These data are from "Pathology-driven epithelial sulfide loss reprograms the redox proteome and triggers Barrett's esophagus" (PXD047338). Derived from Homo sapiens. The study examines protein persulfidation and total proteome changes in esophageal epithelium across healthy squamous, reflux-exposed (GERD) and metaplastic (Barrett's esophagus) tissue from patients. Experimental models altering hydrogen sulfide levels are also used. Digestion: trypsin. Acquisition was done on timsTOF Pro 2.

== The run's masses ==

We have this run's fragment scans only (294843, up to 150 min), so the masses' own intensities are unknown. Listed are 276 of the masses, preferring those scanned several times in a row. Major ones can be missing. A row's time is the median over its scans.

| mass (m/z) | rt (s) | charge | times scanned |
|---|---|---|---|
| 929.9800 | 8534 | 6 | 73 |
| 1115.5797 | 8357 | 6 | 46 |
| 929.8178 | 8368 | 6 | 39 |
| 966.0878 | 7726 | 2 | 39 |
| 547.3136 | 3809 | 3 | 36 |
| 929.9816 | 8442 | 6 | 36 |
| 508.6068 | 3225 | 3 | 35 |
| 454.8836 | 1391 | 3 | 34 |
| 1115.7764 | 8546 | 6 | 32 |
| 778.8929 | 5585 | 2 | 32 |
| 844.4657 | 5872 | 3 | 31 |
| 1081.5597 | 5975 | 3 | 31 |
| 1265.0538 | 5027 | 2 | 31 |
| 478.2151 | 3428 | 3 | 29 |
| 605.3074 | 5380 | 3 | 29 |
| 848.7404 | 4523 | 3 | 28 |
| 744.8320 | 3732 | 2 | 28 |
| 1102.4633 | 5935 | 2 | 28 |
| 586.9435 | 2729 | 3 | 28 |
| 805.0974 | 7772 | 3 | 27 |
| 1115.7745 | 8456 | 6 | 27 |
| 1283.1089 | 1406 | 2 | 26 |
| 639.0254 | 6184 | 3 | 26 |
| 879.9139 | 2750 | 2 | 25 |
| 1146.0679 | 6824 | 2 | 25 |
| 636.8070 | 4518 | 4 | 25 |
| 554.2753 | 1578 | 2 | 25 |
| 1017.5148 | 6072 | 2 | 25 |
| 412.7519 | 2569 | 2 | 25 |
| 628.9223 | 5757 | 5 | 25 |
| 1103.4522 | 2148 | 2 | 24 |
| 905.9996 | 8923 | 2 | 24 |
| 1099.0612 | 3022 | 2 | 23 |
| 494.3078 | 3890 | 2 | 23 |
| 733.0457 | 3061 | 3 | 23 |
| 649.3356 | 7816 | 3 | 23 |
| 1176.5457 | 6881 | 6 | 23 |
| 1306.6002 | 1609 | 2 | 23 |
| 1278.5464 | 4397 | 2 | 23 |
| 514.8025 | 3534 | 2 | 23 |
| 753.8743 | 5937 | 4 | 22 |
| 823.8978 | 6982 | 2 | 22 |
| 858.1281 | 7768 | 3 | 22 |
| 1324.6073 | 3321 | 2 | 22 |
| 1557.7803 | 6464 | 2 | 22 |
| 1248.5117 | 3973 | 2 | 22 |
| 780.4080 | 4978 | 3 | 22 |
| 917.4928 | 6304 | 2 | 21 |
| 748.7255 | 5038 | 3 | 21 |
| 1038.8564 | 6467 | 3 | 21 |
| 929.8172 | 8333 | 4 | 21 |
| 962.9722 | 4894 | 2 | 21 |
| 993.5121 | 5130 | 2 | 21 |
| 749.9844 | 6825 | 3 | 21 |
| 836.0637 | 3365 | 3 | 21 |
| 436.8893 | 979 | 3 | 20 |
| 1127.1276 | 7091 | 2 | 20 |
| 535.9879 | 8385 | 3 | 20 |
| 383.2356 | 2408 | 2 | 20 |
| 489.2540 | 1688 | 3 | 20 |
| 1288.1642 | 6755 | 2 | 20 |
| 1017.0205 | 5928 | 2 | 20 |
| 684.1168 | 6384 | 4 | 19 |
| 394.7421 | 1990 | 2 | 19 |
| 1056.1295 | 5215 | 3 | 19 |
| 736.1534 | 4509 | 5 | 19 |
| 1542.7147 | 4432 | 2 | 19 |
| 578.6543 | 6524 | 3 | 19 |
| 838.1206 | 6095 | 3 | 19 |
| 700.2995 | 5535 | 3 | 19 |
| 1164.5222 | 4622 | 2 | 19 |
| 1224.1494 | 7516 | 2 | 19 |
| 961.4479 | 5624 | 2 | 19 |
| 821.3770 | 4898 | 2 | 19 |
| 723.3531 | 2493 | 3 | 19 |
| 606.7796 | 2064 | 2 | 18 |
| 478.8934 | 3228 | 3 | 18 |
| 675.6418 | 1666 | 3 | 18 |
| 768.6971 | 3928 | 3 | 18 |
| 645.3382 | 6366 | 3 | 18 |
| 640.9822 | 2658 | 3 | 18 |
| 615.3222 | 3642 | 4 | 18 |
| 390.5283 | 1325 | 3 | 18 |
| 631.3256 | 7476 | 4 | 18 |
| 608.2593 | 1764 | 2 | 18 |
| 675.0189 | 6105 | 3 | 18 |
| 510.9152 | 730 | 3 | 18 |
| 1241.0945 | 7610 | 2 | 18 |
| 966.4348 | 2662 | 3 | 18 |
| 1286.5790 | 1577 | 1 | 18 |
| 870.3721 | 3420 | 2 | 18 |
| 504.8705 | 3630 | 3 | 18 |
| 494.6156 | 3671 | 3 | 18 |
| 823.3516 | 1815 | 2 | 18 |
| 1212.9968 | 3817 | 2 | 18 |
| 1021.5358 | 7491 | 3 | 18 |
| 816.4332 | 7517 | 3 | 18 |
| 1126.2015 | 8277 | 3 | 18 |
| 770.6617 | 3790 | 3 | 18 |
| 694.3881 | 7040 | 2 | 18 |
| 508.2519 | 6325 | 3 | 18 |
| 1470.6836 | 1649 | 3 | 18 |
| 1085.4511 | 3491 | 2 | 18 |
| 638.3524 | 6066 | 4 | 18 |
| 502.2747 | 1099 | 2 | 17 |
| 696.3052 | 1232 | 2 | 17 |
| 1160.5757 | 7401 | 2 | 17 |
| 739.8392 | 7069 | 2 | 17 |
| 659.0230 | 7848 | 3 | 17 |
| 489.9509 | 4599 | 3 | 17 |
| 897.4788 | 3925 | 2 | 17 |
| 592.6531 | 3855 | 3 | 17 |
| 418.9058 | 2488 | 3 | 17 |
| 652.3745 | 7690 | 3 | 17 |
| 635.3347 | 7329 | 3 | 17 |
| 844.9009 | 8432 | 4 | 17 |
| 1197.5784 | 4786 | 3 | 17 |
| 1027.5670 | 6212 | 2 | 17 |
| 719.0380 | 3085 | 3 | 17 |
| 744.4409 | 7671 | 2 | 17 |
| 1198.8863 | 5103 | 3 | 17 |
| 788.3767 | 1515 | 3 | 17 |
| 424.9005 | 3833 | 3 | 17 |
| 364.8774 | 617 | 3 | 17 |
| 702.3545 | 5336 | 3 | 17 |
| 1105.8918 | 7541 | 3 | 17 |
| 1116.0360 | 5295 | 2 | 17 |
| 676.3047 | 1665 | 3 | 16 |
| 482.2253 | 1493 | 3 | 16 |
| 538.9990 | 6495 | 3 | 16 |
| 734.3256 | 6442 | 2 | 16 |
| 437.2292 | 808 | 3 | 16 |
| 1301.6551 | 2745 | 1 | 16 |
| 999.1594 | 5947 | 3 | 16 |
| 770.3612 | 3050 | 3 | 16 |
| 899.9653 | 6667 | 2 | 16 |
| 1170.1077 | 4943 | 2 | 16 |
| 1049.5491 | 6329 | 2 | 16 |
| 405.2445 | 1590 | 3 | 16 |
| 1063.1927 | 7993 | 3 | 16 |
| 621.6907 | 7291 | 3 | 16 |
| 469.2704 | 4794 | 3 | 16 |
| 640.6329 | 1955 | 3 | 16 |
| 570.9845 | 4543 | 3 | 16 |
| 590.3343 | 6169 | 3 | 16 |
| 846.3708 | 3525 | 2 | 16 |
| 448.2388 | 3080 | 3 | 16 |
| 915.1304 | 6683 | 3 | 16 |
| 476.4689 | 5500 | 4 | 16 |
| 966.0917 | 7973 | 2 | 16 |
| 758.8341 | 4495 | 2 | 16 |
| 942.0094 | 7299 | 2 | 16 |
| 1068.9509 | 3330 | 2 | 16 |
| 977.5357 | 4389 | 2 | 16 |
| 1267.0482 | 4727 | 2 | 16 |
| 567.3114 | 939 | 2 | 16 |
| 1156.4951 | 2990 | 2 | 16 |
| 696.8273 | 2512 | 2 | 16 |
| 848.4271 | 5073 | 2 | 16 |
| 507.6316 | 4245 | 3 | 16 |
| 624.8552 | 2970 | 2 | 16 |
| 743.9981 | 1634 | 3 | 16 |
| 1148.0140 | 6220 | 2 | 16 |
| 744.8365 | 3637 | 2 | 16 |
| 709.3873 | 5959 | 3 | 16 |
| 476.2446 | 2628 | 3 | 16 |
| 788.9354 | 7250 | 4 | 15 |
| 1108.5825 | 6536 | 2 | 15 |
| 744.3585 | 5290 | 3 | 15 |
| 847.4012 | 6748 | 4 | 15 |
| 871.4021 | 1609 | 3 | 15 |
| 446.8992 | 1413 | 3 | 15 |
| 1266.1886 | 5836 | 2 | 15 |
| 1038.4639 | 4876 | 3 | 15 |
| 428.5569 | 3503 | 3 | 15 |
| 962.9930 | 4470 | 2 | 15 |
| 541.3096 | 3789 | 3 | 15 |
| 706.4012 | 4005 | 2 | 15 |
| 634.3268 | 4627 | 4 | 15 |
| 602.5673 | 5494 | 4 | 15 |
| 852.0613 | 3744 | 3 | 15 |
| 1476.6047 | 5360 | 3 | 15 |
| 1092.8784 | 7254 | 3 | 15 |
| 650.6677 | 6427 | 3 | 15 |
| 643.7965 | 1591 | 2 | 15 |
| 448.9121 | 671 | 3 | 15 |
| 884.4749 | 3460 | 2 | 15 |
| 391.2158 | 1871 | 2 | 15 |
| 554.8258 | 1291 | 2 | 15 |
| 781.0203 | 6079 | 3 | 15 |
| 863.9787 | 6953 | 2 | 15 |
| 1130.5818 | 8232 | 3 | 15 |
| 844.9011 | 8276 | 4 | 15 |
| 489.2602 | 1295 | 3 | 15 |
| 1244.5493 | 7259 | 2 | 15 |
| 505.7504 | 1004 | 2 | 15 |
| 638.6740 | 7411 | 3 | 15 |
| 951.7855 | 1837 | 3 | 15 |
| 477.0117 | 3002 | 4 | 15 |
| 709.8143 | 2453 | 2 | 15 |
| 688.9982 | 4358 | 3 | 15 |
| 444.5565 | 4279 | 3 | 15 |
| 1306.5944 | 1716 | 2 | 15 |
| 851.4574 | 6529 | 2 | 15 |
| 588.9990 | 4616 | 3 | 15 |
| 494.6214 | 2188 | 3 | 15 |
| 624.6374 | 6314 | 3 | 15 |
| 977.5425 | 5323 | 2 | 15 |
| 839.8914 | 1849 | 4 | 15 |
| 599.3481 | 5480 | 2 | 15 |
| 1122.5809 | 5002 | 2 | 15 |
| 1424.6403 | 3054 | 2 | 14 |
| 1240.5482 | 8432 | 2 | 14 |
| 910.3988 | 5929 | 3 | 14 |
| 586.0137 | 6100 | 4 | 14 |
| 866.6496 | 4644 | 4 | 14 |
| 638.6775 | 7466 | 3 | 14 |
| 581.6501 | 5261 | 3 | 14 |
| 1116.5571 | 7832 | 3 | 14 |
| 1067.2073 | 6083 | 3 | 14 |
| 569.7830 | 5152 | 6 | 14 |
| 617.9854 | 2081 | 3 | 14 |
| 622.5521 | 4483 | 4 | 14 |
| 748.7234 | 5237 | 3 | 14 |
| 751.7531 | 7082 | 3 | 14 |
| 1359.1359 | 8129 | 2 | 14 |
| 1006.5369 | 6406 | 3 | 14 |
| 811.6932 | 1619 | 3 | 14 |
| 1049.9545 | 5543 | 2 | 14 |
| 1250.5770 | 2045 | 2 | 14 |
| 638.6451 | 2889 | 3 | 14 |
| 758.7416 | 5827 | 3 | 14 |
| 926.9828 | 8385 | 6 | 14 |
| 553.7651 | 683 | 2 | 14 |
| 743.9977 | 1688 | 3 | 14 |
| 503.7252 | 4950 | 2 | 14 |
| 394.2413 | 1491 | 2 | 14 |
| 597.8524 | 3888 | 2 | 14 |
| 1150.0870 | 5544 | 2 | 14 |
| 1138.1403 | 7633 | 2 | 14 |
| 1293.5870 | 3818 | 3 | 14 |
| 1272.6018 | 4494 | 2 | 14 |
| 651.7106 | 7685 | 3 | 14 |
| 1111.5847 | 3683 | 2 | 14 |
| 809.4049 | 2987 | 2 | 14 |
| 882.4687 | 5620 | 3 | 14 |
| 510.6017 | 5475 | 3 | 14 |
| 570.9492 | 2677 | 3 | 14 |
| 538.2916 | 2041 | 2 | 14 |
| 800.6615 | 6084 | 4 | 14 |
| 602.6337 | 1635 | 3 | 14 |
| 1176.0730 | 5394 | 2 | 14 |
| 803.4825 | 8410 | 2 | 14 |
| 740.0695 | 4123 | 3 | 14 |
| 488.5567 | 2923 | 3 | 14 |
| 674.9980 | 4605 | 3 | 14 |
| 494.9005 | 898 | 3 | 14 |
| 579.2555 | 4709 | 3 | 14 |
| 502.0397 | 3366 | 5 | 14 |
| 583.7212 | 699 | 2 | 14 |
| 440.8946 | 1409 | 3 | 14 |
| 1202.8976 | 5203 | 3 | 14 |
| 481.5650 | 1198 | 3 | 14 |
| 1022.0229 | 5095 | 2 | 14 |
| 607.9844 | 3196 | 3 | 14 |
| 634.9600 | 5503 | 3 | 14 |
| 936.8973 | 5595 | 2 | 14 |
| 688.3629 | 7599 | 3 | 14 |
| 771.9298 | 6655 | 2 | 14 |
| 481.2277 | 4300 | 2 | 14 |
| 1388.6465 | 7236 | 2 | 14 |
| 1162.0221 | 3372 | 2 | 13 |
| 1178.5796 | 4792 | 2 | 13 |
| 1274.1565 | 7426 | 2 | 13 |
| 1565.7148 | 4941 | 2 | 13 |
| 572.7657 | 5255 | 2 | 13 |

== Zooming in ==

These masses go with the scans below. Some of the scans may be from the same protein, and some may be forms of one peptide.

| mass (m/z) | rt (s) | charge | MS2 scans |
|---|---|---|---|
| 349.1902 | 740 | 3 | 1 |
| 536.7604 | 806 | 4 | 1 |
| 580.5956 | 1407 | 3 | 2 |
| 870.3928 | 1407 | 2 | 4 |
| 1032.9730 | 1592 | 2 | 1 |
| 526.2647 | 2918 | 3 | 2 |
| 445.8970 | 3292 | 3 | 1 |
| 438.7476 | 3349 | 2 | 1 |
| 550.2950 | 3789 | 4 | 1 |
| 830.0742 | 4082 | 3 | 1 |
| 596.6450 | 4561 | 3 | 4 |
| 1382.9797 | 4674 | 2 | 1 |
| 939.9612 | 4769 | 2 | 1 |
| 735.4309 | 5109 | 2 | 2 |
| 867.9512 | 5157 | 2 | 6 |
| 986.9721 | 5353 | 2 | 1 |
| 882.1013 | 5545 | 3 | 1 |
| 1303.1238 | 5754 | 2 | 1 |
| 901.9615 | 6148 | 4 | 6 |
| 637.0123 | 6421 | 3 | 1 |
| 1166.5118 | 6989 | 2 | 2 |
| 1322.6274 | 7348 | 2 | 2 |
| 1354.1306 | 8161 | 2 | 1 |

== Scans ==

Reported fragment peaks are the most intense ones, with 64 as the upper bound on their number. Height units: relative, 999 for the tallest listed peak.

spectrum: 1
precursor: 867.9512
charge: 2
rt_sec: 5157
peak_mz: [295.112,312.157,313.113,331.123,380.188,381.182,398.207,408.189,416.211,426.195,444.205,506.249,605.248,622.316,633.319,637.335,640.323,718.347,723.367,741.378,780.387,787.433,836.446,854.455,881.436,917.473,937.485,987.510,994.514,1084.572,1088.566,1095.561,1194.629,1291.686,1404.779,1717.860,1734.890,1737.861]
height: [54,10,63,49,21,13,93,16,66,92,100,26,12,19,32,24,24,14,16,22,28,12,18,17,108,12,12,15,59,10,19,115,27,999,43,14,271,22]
Candidate peptides:
1) EGGSIPVTLTFQEATGK [99%]
Protein: Cytosolic non-specific dipeptidase (CNDP2, Q96KP4)
What each peak is: {"633.319": "y6", "780.387": "y7", "881.436": "y8", "994.514": "y9", "1095.561": "y10", "1194.629": "y11", "1291.686": "y12", "1404.779": "y13", "331.123": "b4", "444.205": "b5", "640.323": "b7", "741.378": "b8", "854.455": "b9", "637.335": "y12-H2O²⁺", "313.113": "b4-H2O", "426.195": "b5-H2O", "622.316": "b7-H2O", "723.367": "b8-H2O", "836.446": "b9-H2O", "937.485": "b10-H2O", "1084.572": "b11-H2O", "416.211": "a5", "1734.890": "precursor"}

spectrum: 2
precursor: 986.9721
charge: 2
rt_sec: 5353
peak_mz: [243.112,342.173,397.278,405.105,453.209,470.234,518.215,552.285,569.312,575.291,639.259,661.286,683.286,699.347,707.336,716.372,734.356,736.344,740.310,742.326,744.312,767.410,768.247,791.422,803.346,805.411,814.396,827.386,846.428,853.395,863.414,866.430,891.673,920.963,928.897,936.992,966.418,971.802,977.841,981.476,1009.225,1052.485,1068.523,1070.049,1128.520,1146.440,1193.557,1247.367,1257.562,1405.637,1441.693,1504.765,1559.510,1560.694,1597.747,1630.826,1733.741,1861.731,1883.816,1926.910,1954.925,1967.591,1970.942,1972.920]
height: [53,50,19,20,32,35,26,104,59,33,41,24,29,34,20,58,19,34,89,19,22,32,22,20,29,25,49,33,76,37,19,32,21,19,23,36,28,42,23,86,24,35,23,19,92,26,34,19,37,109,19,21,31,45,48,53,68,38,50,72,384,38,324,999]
Candidate peptides:
1) QNVQVFEFQLTSEEM(+15.99)K [99%]
Protein: Aldo-keto reductase family 1 member C1 (AKR1C1, Q04828) (or a close relative)
What each peak is: {"639.259": "y5", "740.310": "y6", "853.395": "y7", "1128.520": "y9", "1257.562": "y10", "243.112": "b2", "342.173": "b3", "470.234": "b4", "716.372": "b6", "1193.557": "y10-CH4SO", "453.209": "b4-NH3", "699.347": "b6-NH3", "1972.920": "precursor"}

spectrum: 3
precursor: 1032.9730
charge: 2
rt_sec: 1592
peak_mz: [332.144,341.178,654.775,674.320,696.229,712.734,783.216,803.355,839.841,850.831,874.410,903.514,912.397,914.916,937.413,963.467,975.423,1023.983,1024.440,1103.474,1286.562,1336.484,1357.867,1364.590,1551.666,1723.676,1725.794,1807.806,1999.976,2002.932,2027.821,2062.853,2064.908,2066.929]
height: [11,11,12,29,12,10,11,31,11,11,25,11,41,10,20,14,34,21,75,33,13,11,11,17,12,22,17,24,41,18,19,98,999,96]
Candidate peptides:
1) IQVSSGENM(+15.99)AGTAEGEGQQR [90%]
Protein: Caspase recruitment domain-containing protein 6 (CARD6, Q9BX69)
What each peak is: {"674.320": "y6", "803.355": "y7", "874.410": "y8", "1364.590": "y13", "912.397": "y18²⁺", "1024.440": "precursor-NH3²⁺"}

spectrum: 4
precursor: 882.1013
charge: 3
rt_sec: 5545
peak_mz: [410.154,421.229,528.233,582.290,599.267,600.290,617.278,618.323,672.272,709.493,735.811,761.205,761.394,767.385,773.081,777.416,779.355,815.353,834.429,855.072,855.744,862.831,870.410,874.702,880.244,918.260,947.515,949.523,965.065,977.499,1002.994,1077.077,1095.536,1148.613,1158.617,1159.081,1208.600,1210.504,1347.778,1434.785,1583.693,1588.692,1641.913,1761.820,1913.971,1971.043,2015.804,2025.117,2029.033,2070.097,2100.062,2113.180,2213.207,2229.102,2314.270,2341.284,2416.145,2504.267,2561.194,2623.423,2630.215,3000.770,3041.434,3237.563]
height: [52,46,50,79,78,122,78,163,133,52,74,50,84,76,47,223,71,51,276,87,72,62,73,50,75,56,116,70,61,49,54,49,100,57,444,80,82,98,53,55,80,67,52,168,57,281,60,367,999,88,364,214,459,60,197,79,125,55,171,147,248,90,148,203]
Candidate peptides:
1) DFM(+15.99)YVSQDPKDQLLLGPTYATPK via the M+1 peak [65%]
Protein: Trifunctional enzyme subunit beta, mitochondrial (HADHB, P55084), if the peptide is right
What each peak is: {"777.416": "y7", "834.429": "y8", "947.515": "y9", "1641.913": "y15", "672.272": "b5", "735.811": "b12²⁺", "1583.693": "b13", "977.499": "y18-H2O²⁺", "1210.504": "b10-NH3"}

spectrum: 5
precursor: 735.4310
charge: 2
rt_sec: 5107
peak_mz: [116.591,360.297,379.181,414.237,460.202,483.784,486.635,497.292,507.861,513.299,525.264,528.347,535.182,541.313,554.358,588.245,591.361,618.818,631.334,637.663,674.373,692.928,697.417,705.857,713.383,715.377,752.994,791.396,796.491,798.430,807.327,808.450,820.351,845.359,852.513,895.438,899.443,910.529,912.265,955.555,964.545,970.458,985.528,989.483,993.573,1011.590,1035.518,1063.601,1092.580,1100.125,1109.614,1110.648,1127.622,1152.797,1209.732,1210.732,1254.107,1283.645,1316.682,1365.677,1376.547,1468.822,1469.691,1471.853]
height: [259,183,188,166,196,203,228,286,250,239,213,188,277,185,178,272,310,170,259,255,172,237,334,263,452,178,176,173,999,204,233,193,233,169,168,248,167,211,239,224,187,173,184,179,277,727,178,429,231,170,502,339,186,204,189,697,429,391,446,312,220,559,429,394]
Candidate peptides:
1) IKAALEAVGGTVVLE [90%]
Protein: Large ribosomal subunit protein bL12m (MRPL12, P52815)
What each peak is: {"674.373": "y7", "697.417": "b7", "796.491": "b8", "910.529": "b10", "1011.590": "b11", "1110.648": "b12", "1209.732": "b13", "993.573": "b11-H2O", "497.292": "b11-H2O²⁺"}

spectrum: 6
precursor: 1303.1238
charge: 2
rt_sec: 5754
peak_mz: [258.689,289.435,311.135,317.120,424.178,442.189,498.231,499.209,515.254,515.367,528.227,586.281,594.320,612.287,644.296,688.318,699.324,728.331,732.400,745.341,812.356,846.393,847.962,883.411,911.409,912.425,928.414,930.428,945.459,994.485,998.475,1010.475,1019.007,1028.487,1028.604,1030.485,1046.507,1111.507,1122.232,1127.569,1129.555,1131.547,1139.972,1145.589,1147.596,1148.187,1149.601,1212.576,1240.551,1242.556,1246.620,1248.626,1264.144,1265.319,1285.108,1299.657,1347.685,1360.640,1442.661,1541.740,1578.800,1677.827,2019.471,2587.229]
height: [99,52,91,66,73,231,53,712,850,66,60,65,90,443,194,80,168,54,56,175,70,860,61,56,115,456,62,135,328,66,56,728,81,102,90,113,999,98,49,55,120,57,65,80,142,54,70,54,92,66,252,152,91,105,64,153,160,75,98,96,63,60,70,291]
Candidate peptides:
1) (+42.01)-AEAGAGLSETVTETTVTVTTEPENR [99%]
Protein: E3 ubiquitin-protein ligase PPP1R11 (PPP1R11, O60927)
What each peak is: {"515.254": "y4", "644.296": "y5", "745.341": "y6", "846.393": "y7", "945.459": "y8", "1046.507": "y9", "1145.589": "y10", "1246.620": "y11", "1347.685": "y12", "442.189": "b5", "499.209": "b6", "612.287": "b7", "699.324": "b8", "1028.487": "b11", "1129.555": "b12", "498.231": "y4-NH3", "728.331": "y6-NH3", "928.414": "y8-NH3", "1127.569": "y10-H2O", "424.178": "b5-H2O", "911.409": "b10-H2O", "1010.475": "b11-H2O", "1111.507": "b12-H2O", "1240.551": "b13-H2O", "1442.661": "b15-H2O", "1541.740": "b16-H2O"}

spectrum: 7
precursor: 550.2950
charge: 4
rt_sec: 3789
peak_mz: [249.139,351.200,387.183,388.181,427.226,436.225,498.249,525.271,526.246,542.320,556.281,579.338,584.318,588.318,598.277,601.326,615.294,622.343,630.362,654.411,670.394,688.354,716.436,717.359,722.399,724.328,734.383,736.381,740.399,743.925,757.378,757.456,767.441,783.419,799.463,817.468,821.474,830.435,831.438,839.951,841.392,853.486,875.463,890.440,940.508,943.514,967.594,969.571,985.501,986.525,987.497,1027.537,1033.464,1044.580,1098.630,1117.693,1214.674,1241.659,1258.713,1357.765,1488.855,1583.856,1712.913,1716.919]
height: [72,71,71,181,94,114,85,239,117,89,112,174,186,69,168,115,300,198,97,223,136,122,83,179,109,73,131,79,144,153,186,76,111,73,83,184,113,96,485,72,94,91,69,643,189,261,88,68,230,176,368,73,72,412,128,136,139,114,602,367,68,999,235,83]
Candidate peptides:
1) VEEKEPEVTISSIRPISER [90%]
Protein: ADP-ribosylation factor GTPase-activating protein 2 (ARFGAP2, Q8N6H7)
What each peak is: {"601.326": "y5", "1044.580": "y9", "579.338": "y10²⁺", "1258.713": "y11", "1357.765": "y12", "743.925": "y13²⁺", "1583.856": "y14", "1712.913": "y15", "615.294": "b5", "841.392": "b7", "740.399": "y6-NH3", "853.486": "y7-NH3", "940.508": "y8-NH3", "1027.537": "y9-NH3", "670.394": "y12-H2O²⁺", "598.277": "b5-NH3"}

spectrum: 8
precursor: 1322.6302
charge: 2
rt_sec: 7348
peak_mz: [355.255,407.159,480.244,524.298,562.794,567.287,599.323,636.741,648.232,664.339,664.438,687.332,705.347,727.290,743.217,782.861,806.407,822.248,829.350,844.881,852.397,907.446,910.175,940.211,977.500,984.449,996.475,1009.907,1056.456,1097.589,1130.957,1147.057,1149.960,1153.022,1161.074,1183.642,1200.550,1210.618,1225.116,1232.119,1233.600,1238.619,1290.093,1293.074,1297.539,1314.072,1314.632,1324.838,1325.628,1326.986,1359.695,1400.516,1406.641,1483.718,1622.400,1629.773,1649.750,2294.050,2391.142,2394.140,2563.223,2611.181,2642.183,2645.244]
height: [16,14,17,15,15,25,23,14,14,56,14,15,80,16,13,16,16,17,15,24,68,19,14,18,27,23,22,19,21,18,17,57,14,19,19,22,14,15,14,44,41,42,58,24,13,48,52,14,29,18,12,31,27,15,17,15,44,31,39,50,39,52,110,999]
Candidate peptides:
1) IQHADVPSFATAPFFYM(+15.99)PQQVAY [90%]
Protein: Tubulin--tyrosine ligase-like protein 12 (TTLL12, Q14166)
What each peak is: {"480.244": "y4", "705.347": "y6", "852.397": "y7", "1406.641": "y11", "1649.750": "y14", "664.339": "b6", "1238.619": "b12", "1147.057": "b20²⁺", "977.500": "b9-H2O", "806.407": "b15-H2O²⁺", "1210.618": "a12"}

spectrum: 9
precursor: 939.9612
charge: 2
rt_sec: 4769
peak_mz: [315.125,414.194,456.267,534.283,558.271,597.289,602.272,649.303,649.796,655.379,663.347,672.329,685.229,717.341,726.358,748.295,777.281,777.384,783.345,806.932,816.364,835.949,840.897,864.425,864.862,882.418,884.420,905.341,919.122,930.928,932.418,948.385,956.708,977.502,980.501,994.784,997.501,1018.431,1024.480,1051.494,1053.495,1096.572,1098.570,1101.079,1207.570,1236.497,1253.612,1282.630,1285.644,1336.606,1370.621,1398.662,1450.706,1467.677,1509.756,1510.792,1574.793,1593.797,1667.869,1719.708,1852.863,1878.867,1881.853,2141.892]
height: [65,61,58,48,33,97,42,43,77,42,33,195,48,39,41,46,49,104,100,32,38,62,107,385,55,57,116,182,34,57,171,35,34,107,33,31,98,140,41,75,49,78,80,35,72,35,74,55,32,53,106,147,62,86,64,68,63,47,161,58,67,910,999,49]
Candidate peptides:
1) LVPNM(+15.99)TPEVVGEQVTSY [65%]
Protein: Cytosolic non-specific dipeptidase (CNDP2, Q96KP4), if the peptide is right
What each peak is: {"597.289": "y5", "783.345": "y7", "882.418": "y8", "1207.570": "y11", "672.329": "b6", "997.501": "b9", "1096.572": "b10", "1282.630": "b12", "1509.756": "b14", "864.425": "y8-H2O", "1593.797": "b15-NH3"}

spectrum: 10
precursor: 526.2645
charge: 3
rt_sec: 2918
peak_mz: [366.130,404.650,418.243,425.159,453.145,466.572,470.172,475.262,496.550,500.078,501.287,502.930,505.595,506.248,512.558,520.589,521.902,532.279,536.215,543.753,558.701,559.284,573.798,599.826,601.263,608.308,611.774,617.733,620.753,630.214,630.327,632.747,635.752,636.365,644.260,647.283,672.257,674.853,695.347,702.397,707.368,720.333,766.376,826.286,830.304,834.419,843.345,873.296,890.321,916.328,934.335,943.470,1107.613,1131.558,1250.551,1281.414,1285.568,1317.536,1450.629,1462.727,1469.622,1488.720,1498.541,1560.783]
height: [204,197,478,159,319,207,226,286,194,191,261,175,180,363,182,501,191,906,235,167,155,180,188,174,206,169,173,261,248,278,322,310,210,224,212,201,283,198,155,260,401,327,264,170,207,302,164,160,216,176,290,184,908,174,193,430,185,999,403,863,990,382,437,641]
Candidate peptides: unassigned

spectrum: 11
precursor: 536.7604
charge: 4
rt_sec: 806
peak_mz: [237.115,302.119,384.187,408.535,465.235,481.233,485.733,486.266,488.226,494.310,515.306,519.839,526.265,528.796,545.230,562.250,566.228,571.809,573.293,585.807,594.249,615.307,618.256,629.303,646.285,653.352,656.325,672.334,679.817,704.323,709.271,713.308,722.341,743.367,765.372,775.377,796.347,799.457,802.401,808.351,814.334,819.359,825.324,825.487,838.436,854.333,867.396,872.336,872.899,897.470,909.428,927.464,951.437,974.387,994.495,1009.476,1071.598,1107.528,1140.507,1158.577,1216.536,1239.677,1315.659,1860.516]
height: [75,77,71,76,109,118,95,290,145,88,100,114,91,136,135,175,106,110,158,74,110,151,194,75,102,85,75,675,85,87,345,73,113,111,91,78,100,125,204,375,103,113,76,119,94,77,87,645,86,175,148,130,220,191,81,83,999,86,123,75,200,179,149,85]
Candidate peptides:
1) KDPSKN(+0.98)QGGGLSSSGAGEGQGPK [65%]
2) KDPSKNQ(+0.98)GGGLSSSGAGEGQGPK [15%]
The peaks do not settle the modification site.
Protein: Bifunctional glutamate/proline--tRNA ligase (EPRS1, P07814), if the peptide is right
What each peak is under the best match: {"486.266": "y5", "615.307": "y6", "672.334": "y7", "743.367": "y8", "485.733": "b10²⁺", "629.303": "b13²⁺", "765.372": "b17²⁺"}

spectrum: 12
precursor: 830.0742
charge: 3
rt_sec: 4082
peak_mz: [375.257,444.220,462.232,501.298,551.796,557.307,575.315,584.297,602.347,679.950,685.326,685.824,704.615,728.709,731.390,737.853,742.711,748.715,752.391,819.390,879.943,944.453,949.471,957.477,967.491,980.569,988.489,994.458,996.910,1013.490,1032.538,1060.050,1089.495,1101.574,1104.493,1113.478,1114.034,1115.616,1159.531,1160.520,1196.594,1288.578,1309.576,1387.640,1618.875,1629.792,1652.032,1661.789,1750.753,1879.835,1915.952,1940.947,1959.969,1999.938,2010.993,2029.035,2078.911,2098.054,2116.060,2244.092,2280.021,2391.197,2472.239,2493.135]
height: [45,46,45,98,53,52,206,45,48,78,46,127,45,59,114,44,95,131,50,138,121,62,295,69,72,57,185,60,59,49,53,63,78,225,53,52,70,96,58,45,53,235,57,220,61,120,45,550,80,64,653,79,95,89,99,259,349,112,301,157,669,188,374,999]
Candidate peptides:
1) SSVSHSVLSEM(+15.99)QVIEQETPVSAK [90%]
Protein: ADP-ribosylation factor GTPase-activating protein 2 (ARFGAP2, Q8N6H7)
What each peak is: {"501.298": "y5", "602.347": "y6", "731.390": "y7", "988.489": "y9", "1101.574": "y10", "1013.490": "b10", "1160.520": "b11", "1288.578": "b12", "1387.640": "b13", "994.458": "b18²⁺", "685.326": "b13-H2O²⁺"}

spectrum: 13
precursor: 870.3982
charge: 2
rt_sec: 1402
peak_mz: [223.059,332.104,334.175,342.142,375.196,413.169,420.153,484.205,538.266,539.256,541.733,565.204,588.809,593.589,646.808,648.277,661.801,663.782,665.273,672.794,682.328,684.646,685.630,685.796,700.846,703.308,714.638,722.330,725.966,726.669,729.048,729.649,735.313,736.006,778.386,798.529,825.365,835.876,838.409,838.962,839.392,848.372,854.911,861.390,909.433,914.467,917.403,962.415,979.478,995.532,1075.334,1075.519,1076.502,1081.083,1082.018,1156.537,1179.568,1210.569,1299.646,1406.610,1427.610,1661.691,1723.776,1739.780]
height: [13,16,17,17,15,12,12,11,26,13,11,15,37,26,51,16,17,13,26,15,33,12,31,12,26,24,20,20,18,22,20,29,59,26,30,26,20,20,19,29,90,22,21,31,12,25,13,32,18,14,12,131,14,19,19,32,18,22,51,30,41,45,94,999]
Candidate peptides:
1) AYVDDTPAEQM(+15.99)KAER [90%]
Protein: Bifunctional glutamate/proline--tRNA ligase (EPRS1, P07814)
What each peak is: {"375.196": "y3", "778.386": "y6", "1075.519": "y9", "538.266": "y9²⁺", "1406.610": "y12", "334.175": "b3", "665.273": "b6", "962.415": "b9", "914.467": "y8-CH4SO", "861.390": "precursor-H2O²⁺", "1739.780": "precursor"}

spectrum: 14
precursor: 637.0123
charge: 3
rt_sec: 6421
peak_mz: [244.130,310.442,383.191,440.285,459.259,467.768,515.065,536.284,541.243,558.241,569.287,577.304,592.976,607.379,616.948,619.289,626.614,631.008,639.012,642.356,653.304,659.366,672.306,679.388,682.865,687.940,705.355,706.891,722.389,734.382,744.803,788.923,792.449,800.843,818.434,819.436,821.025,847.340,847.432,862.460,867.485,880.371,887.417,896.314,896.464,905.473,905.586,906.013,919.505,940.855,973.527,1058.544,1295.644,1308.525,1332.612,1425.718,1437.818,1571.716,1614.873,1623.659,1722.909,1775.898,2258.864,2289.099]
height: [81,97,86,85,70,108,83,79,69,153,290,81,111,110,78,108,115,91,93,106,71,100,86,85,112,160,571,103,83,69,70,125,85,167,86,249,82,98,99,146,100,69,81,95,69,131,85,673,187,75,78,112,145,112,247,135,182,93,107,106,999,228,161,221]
Candidate peptides:
1) VSFSDKVNLTLGSIWDK [90%]
Protein: Isoform 2 of Neutral alpha-glucosidase AB (GANAB, Q14697-2)
What each peak is: {"705.355": "y6", "818.434": "y7", "1722.909": "y15", "905.473": "y16²⁺", "244.130": "y2-H2O", "896.464": "y16-H2O²⁺", "722.389": "b14-H2O²⁺", "631.008": "precursor-H2O³⁺"}

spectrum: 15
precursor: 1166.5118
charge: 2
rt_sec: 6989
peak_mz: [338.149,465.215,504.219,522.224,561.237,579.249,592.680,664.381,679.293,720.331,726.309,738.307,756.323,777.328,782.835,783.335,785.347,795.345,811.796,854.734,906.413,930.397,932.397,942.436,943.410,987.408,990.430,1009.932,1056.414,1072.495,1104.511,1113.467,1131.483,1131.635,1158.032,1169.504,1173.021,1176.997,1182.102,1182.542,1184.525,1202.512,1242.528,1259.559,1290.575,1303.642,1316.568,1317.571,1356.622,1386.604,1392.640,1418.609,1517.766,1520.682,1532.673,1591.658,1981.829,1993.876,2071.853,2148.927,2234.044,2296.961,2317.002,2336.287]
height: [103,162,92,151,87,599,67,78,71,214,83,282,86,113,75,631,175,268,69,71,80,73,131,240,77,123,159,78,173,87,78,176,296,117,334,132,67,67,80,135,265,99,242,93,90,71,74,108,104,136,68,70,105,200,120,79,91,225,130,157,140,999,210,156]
Candidate peptides: unassigned

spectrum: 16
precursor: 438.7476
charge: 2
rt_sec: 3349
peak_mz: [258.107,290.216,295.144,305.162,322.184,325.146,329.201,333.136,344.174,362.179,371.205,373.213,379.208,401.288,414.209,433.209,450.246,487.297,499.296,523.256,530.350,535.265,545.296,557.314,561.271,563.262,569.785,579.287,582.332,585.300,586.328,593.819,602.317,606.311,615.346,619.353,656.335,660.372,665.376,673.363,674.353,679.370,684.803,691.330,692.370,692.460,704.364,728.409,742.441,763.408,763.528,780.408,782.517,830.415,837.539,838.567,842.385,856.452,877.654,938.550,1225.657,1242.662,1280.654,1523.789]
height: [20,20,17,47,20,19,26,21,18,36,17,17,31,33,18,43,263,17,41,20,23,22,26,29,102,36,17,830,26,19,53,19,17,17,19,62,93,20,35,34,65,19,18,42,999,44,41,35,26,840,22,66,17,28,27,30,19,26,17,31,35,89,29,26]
Candidate peptides:
1) LAIEAGFR [99%]
Protein: Aldo-keto reductase family 1 member C1 (AKR1C1, Q04828) (or a close relative)
What each peak is: {"322.184": "y2", "379.208": "y3", "450.246": "y4", "579.287": "y5", "692.370": "y6", "763.408": "y7", "305.162": "y2-NH3", "362.179": "y3-NH3", "561.271": "y5-H2O", "258.107": "internal-EAG"}

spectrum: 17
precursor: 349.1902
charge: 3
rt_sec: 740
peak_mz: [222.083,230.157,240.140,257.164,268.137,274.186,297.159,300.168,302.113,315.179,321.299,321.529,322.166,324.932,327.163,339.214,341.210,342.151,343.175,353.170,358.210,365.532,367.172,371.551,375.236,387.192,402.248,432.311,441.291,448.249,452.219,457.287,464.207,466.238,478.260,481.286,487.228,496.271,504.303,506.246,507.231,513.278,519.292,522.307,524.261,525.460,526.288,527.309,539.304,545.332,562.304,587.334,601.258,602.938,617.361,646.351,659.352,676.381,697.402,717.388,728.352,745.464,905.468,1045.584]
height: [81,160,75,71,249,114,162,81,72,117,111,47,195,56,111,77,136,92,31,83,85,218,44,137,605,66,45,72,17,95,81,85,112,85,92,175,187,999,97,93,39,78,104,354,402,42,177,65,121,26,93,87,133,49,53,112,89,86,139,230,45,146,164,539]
Candidate peptides:
1) ERTHFTVR [98%]
Protein: Large ribosomal subunit protein bL12m (MRPL12, P52815)
What each peak is: {"274.186": "y2", "375.236": "y3", "522.307": "y4", "659.352": "y5", "387.192": "b3", "524.261": "b4", "257.164": "y2-NH3", "358.210": "y3-NH3", "268.137": "b2-H2O", "506.246": "b4-H2O", "507.231": "b4-NH3", "327.163": "b5-H2O²⁺", "487.228": "internal-THFT"}

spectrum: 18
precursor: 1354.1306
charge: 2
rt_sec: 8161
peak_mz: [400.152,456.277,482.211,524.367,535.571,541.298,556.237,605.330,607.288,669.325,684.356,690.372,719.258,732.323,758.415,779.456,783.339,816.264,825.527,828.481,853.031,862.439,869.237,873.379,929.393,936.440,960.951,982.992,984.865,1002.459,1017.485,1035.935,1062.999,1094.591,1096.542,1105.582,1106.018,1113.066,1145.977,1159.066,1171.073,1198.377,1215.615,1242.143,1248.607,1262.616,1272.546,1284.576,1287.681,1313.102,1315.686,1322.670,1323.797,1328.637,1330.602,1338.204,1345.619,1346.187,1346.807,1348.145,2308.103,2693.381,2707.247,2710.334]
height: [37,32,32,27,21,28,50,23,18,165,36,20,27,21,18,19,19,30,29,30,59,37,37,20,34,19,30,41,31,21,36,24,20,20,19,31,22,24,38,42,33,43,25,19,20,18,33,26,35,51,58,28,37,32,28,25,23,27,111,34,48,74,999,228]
Candidate peptides:
1) TELKPDFFDPASIM(+15.99)DESVLGVSM(+15.99)F [60%]
Protein: Cohesin subunit SA-2 (STAG2, Q8N3U4), if the peptide is right
What each peak is: {"400.152": "y3", "556.237": "y5", "669.325": "y6", "684.356": "b6", "2308.103": "b21", "605.330": "y6-CH4SO", "1345.619": "precursor-NH3²⁺", "2707.247": "precursor"}

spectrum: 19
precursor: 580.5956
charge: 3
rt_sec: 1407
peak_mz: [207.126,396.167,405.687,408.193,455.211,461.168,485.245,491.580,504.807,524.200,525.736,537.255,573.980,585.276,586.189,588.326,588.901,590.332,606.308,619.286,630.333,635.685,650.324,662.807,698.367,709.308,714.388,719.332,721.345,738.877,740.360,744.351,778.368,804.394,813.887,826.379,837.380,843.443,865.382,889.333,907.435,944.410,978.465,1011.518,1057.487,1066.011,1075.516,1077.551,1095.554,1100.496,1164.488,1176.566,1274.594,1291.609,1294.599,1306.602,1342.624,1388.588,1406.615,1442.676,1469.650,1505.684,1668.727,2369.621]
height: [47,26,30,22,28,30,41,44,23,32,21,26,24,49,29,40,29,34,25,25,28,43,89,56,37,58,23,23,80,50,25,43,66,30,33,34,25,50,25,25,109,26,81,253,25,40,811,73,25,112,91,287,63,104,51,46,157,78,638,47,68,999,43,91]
Candidate peptides:
1) AYVDDTPAEQM(+15.99)KAER [99%]
Protein: Bifunctional glutamate/proline--tRNA ligase (EPRS1, P07814)
What each peak is: {"650.324": "y5", "907.435": "y7", "978.465": "y8", "1075.516": "y9", "1176.566": "y10", "1291.609": "y11", "1406.615": "y12", "1505.684": "y13", "1668.727": "y14", "714.388": "y6-CH4SO", "1011.518": "y9-CH4SO", "1342.624": "y12-CH4SO", "1388.588": "y12-H2O", "744.351": "y13-H2O²⁺", "944.410": "b9-H2O"}

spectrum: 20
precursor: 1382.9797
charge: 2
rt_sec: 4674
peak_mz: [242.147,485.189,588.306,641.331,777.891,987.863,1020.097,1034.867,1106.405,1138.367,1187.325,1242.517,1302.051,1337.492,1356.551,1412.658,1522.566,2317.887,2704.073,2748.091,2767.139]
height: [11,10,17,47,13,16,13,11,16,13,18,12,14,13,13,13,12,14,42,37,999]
Candidate peptides: no reliable match

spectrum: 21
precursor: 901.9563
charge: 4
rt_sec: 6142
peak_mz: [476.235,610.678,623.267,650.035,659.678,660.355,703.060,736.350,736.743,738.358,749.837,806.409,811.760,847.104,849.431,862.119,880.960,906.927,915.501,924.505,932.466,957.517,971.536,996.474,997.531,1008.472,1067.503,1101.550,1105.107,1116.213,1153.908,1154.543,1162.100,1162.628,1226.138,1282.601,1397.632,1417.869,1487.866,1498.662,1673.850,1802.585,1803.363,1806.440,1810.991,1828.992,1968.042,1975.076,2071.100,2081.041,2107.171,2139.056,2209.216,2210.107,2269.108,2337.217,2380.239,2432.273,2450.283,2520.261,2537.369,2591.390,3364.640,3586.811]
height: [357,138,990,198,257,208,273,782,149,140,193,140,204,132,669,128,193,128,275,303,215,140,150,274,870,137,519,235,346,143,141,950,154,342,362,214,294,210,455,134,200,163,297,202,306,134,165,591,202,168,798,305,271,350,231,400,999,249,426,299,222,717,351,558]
Candidate peptides:
1) LKPAFIKPYGTVTAANSSFLTDGASAM(+15.99)LIM(+15.99)AEEK [90%]
Protein: Trifunctional enzyme subunit beta, mitochondrial (HADHB, P55084)
What each peak is: {"476.235": "y4", "623.267": "y5", "736.350": "y6", "849.431": "y7", "996.474": "y8", "1067.503": "y9", "1154.543": "y10", "1282.601": "y12", "1397.632": "y13", "1498.662": "y14", "749.837": "y14²⁺", "1487.866": "b14", "997.531": "b19²⁺", "2107.171": "b20", "703.060": "b20³⁺", "736.743": "b21³⁺", "1162.100": "b22²⁺", "2380.239": "b23", "1226.138": "b24²⁺", "932.466": "y8-CH4SO", "1828.992": "b18-H2O", "915.501": "b18-NH3²⁺", "2520.261": "b25-H2O", "2591.390": "b26-H2O"}

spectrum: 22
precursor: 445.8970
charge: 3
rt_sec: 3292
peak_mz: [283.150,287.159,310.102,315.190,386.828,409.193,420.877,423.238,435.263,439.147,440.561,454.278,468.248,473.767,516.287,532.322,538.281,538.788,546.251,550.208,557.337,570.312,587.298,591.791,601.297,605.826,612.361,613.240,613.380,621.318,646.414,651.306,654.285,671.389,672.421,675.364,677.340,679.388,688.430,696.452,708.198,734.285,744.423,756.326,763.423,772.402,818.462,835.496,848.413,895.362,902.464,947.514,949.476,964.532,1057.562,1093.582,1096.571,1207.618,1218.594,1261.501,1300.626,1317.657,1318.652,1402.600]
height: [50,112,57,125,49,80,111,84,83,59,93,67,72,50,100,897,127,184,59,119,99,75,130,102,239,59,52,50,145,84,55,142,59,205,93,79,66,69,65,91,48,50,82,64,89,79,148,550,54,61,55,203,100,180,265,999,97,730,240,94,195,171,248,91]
Candidate peptides:
1) QNEEFRPFIR [99%]
Protein: Protein RER1 (RER1, O15258)
What each peak is: {"435.263": "y3", "532.322": "y4", "688.430": "y5", "835.496": "y6", "964.532": "y7", "1093.582": "y8", "1207.618": "y9", "671.389": "y5-NH3", "818.462": "y6-NH3", "947.514": "y7-NH3", "473.767": "y7-H2O²⁺", "538.281": "y8-H2O²⁺", "538.788": "y8-NH3²⁺"}

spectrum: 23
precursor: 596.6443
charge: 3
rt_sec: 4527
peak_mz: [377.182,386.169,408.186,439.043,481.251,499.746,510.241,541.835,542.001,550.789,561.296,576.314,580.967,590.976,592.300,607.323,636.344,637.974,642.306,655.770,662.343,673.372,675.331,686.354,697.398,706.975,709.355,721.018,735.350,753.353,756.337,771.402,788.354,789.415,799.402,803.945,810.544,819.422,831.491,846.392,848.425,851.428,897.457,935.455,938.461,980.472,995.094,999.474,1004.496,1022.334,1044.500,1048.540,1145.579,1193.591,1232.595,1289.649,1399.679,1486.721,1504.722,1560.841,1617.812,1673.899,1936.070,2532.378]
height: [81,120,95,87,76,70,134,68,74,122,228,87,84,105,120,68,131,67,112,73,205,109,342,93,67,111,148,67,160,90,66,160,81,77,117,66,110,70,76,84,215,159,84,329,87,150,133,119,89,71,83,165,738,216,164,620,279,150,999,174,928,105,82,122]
Candidate peptides:
1) GLLSQGSPLSWEETKR [99%]
Protein: Glutamate--cysteine ligase catalytic subunit (GCLC, P48506)
What each peak is: {"662.343": "y5", "848.425": "y6", "935.455": "y7", "1048.540": "y8", "1145.579": "y9", "1289.649": "y11", "709.355": "y12²⁺", "1504.722": "y13", "1617.812": "y14", "1399.679": "y12-H2O", "1486.721": "y13-H2O", "590.976": "precursor-NH3³⁺"}

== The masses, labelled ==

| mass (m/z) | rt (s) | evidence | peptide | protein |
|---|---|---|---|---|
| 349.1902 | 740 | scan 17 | ERTHFTVR | MRPL12 |
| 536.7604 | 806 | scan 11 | KDPSKN(+0.98)QGGGLSSSGAGEGQGPK (uncertain) | EPRS1, if the peptide is right |
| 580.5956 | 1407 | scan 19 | AYVDDTPAEQM(+15.99)KAER | EPRS1 |
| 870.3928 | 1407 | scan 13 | AYVDDTPAEQM(+15.99)KAER | EPRS1 |
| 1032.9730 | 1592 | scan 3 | IQVSSGENM(+15.99)AGTAEGEGQQR | CARD6 |
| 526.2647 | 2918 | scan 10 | unlabelled | - |
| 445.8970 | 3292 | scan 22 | QNEEFRPFIR | RER1 |
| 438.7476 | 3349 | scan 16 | LAIEAGFR | AKR1C1 (or a close relative) |
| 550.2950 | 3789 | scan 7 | VEEKEPEVTISSIRPISER | ARFGAP2 |
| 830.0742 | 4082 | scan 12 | SSVSHSVLSEM(+15.99)QVIEQETPVSAK | ARFGAP2 |
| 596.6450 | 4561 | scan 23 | GLLSQGSPLSWEETKR | GCLC |
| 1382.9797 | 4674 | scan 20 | unlabelled | - |
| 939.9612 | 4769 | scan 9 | LVPNM(+15.99)TPEVVGEQVTSY (uncertain) | CNDP2, if the peptide is right |
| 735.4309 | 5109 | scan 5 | IKAALEAVGGTVVLE | MRPL12 |
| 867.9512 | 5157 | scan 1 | EGGSIPVTLTFQEATGK | CNDP2 |
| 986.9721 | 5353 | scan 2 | QNVQVFEFQLTSEEM(+15.99)K | AKR1C1 (or a close relative) |
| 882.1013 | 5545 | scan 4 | DFM(+15.99)YVSQDPKDQLLLGPTYATPK via the M+1 peak (uncertain) | HADHB, if the peptide is right |
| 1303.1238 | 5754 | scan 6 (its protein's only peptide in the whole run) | (+42.01)-AEAGAGLSETVTETTVTVTTEPENR | PPP1R11 (rests on one peptide) |
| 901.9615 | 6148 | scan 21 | LKPAFIKPYGTVTAANSSFLTDGASAM(+15.99)LIM(+15.99)AEEK | HADHB |
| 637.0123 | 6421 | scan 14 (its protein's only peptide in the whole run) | VSFSDKVNLTLGSIWDK | GANAB (rests on one peptide) |
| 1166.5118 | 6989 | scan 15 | unlabelled | - |
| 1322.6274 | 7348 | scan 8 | IQHADVPSFATAPFFYM(+15.99)PQQVAY | TTLL12 |
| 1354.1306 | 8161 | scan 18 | TELKPDFFDPASIM(+15.99)DESVLGVSM(+15.99)F (uncertain) | STAG2, if the peptide is right |

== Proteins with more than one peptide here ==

- Scans 2 and 16: 2 peptides of Aldo-keto reductase family 1 member C1 (AKR1C1, Q04828). These scans cover residues 40-47 and 279-294 of its 323 residues. Each could also come from a close relative.
- Scans 5 and 17: 2 peptides of Large ribosomal subunit protein bL12m (MRPL12, P52815). These scans cover residues 126-133 and 184-198 of its 198 residues.
- Scans 7 and 12: 2 peptides of ADP-ribosylation factor GTPase-activating protein 2 (ARFGAP2, Q8N6H7). These scans cover residues 314-336 and 384-402 of its 521 residues.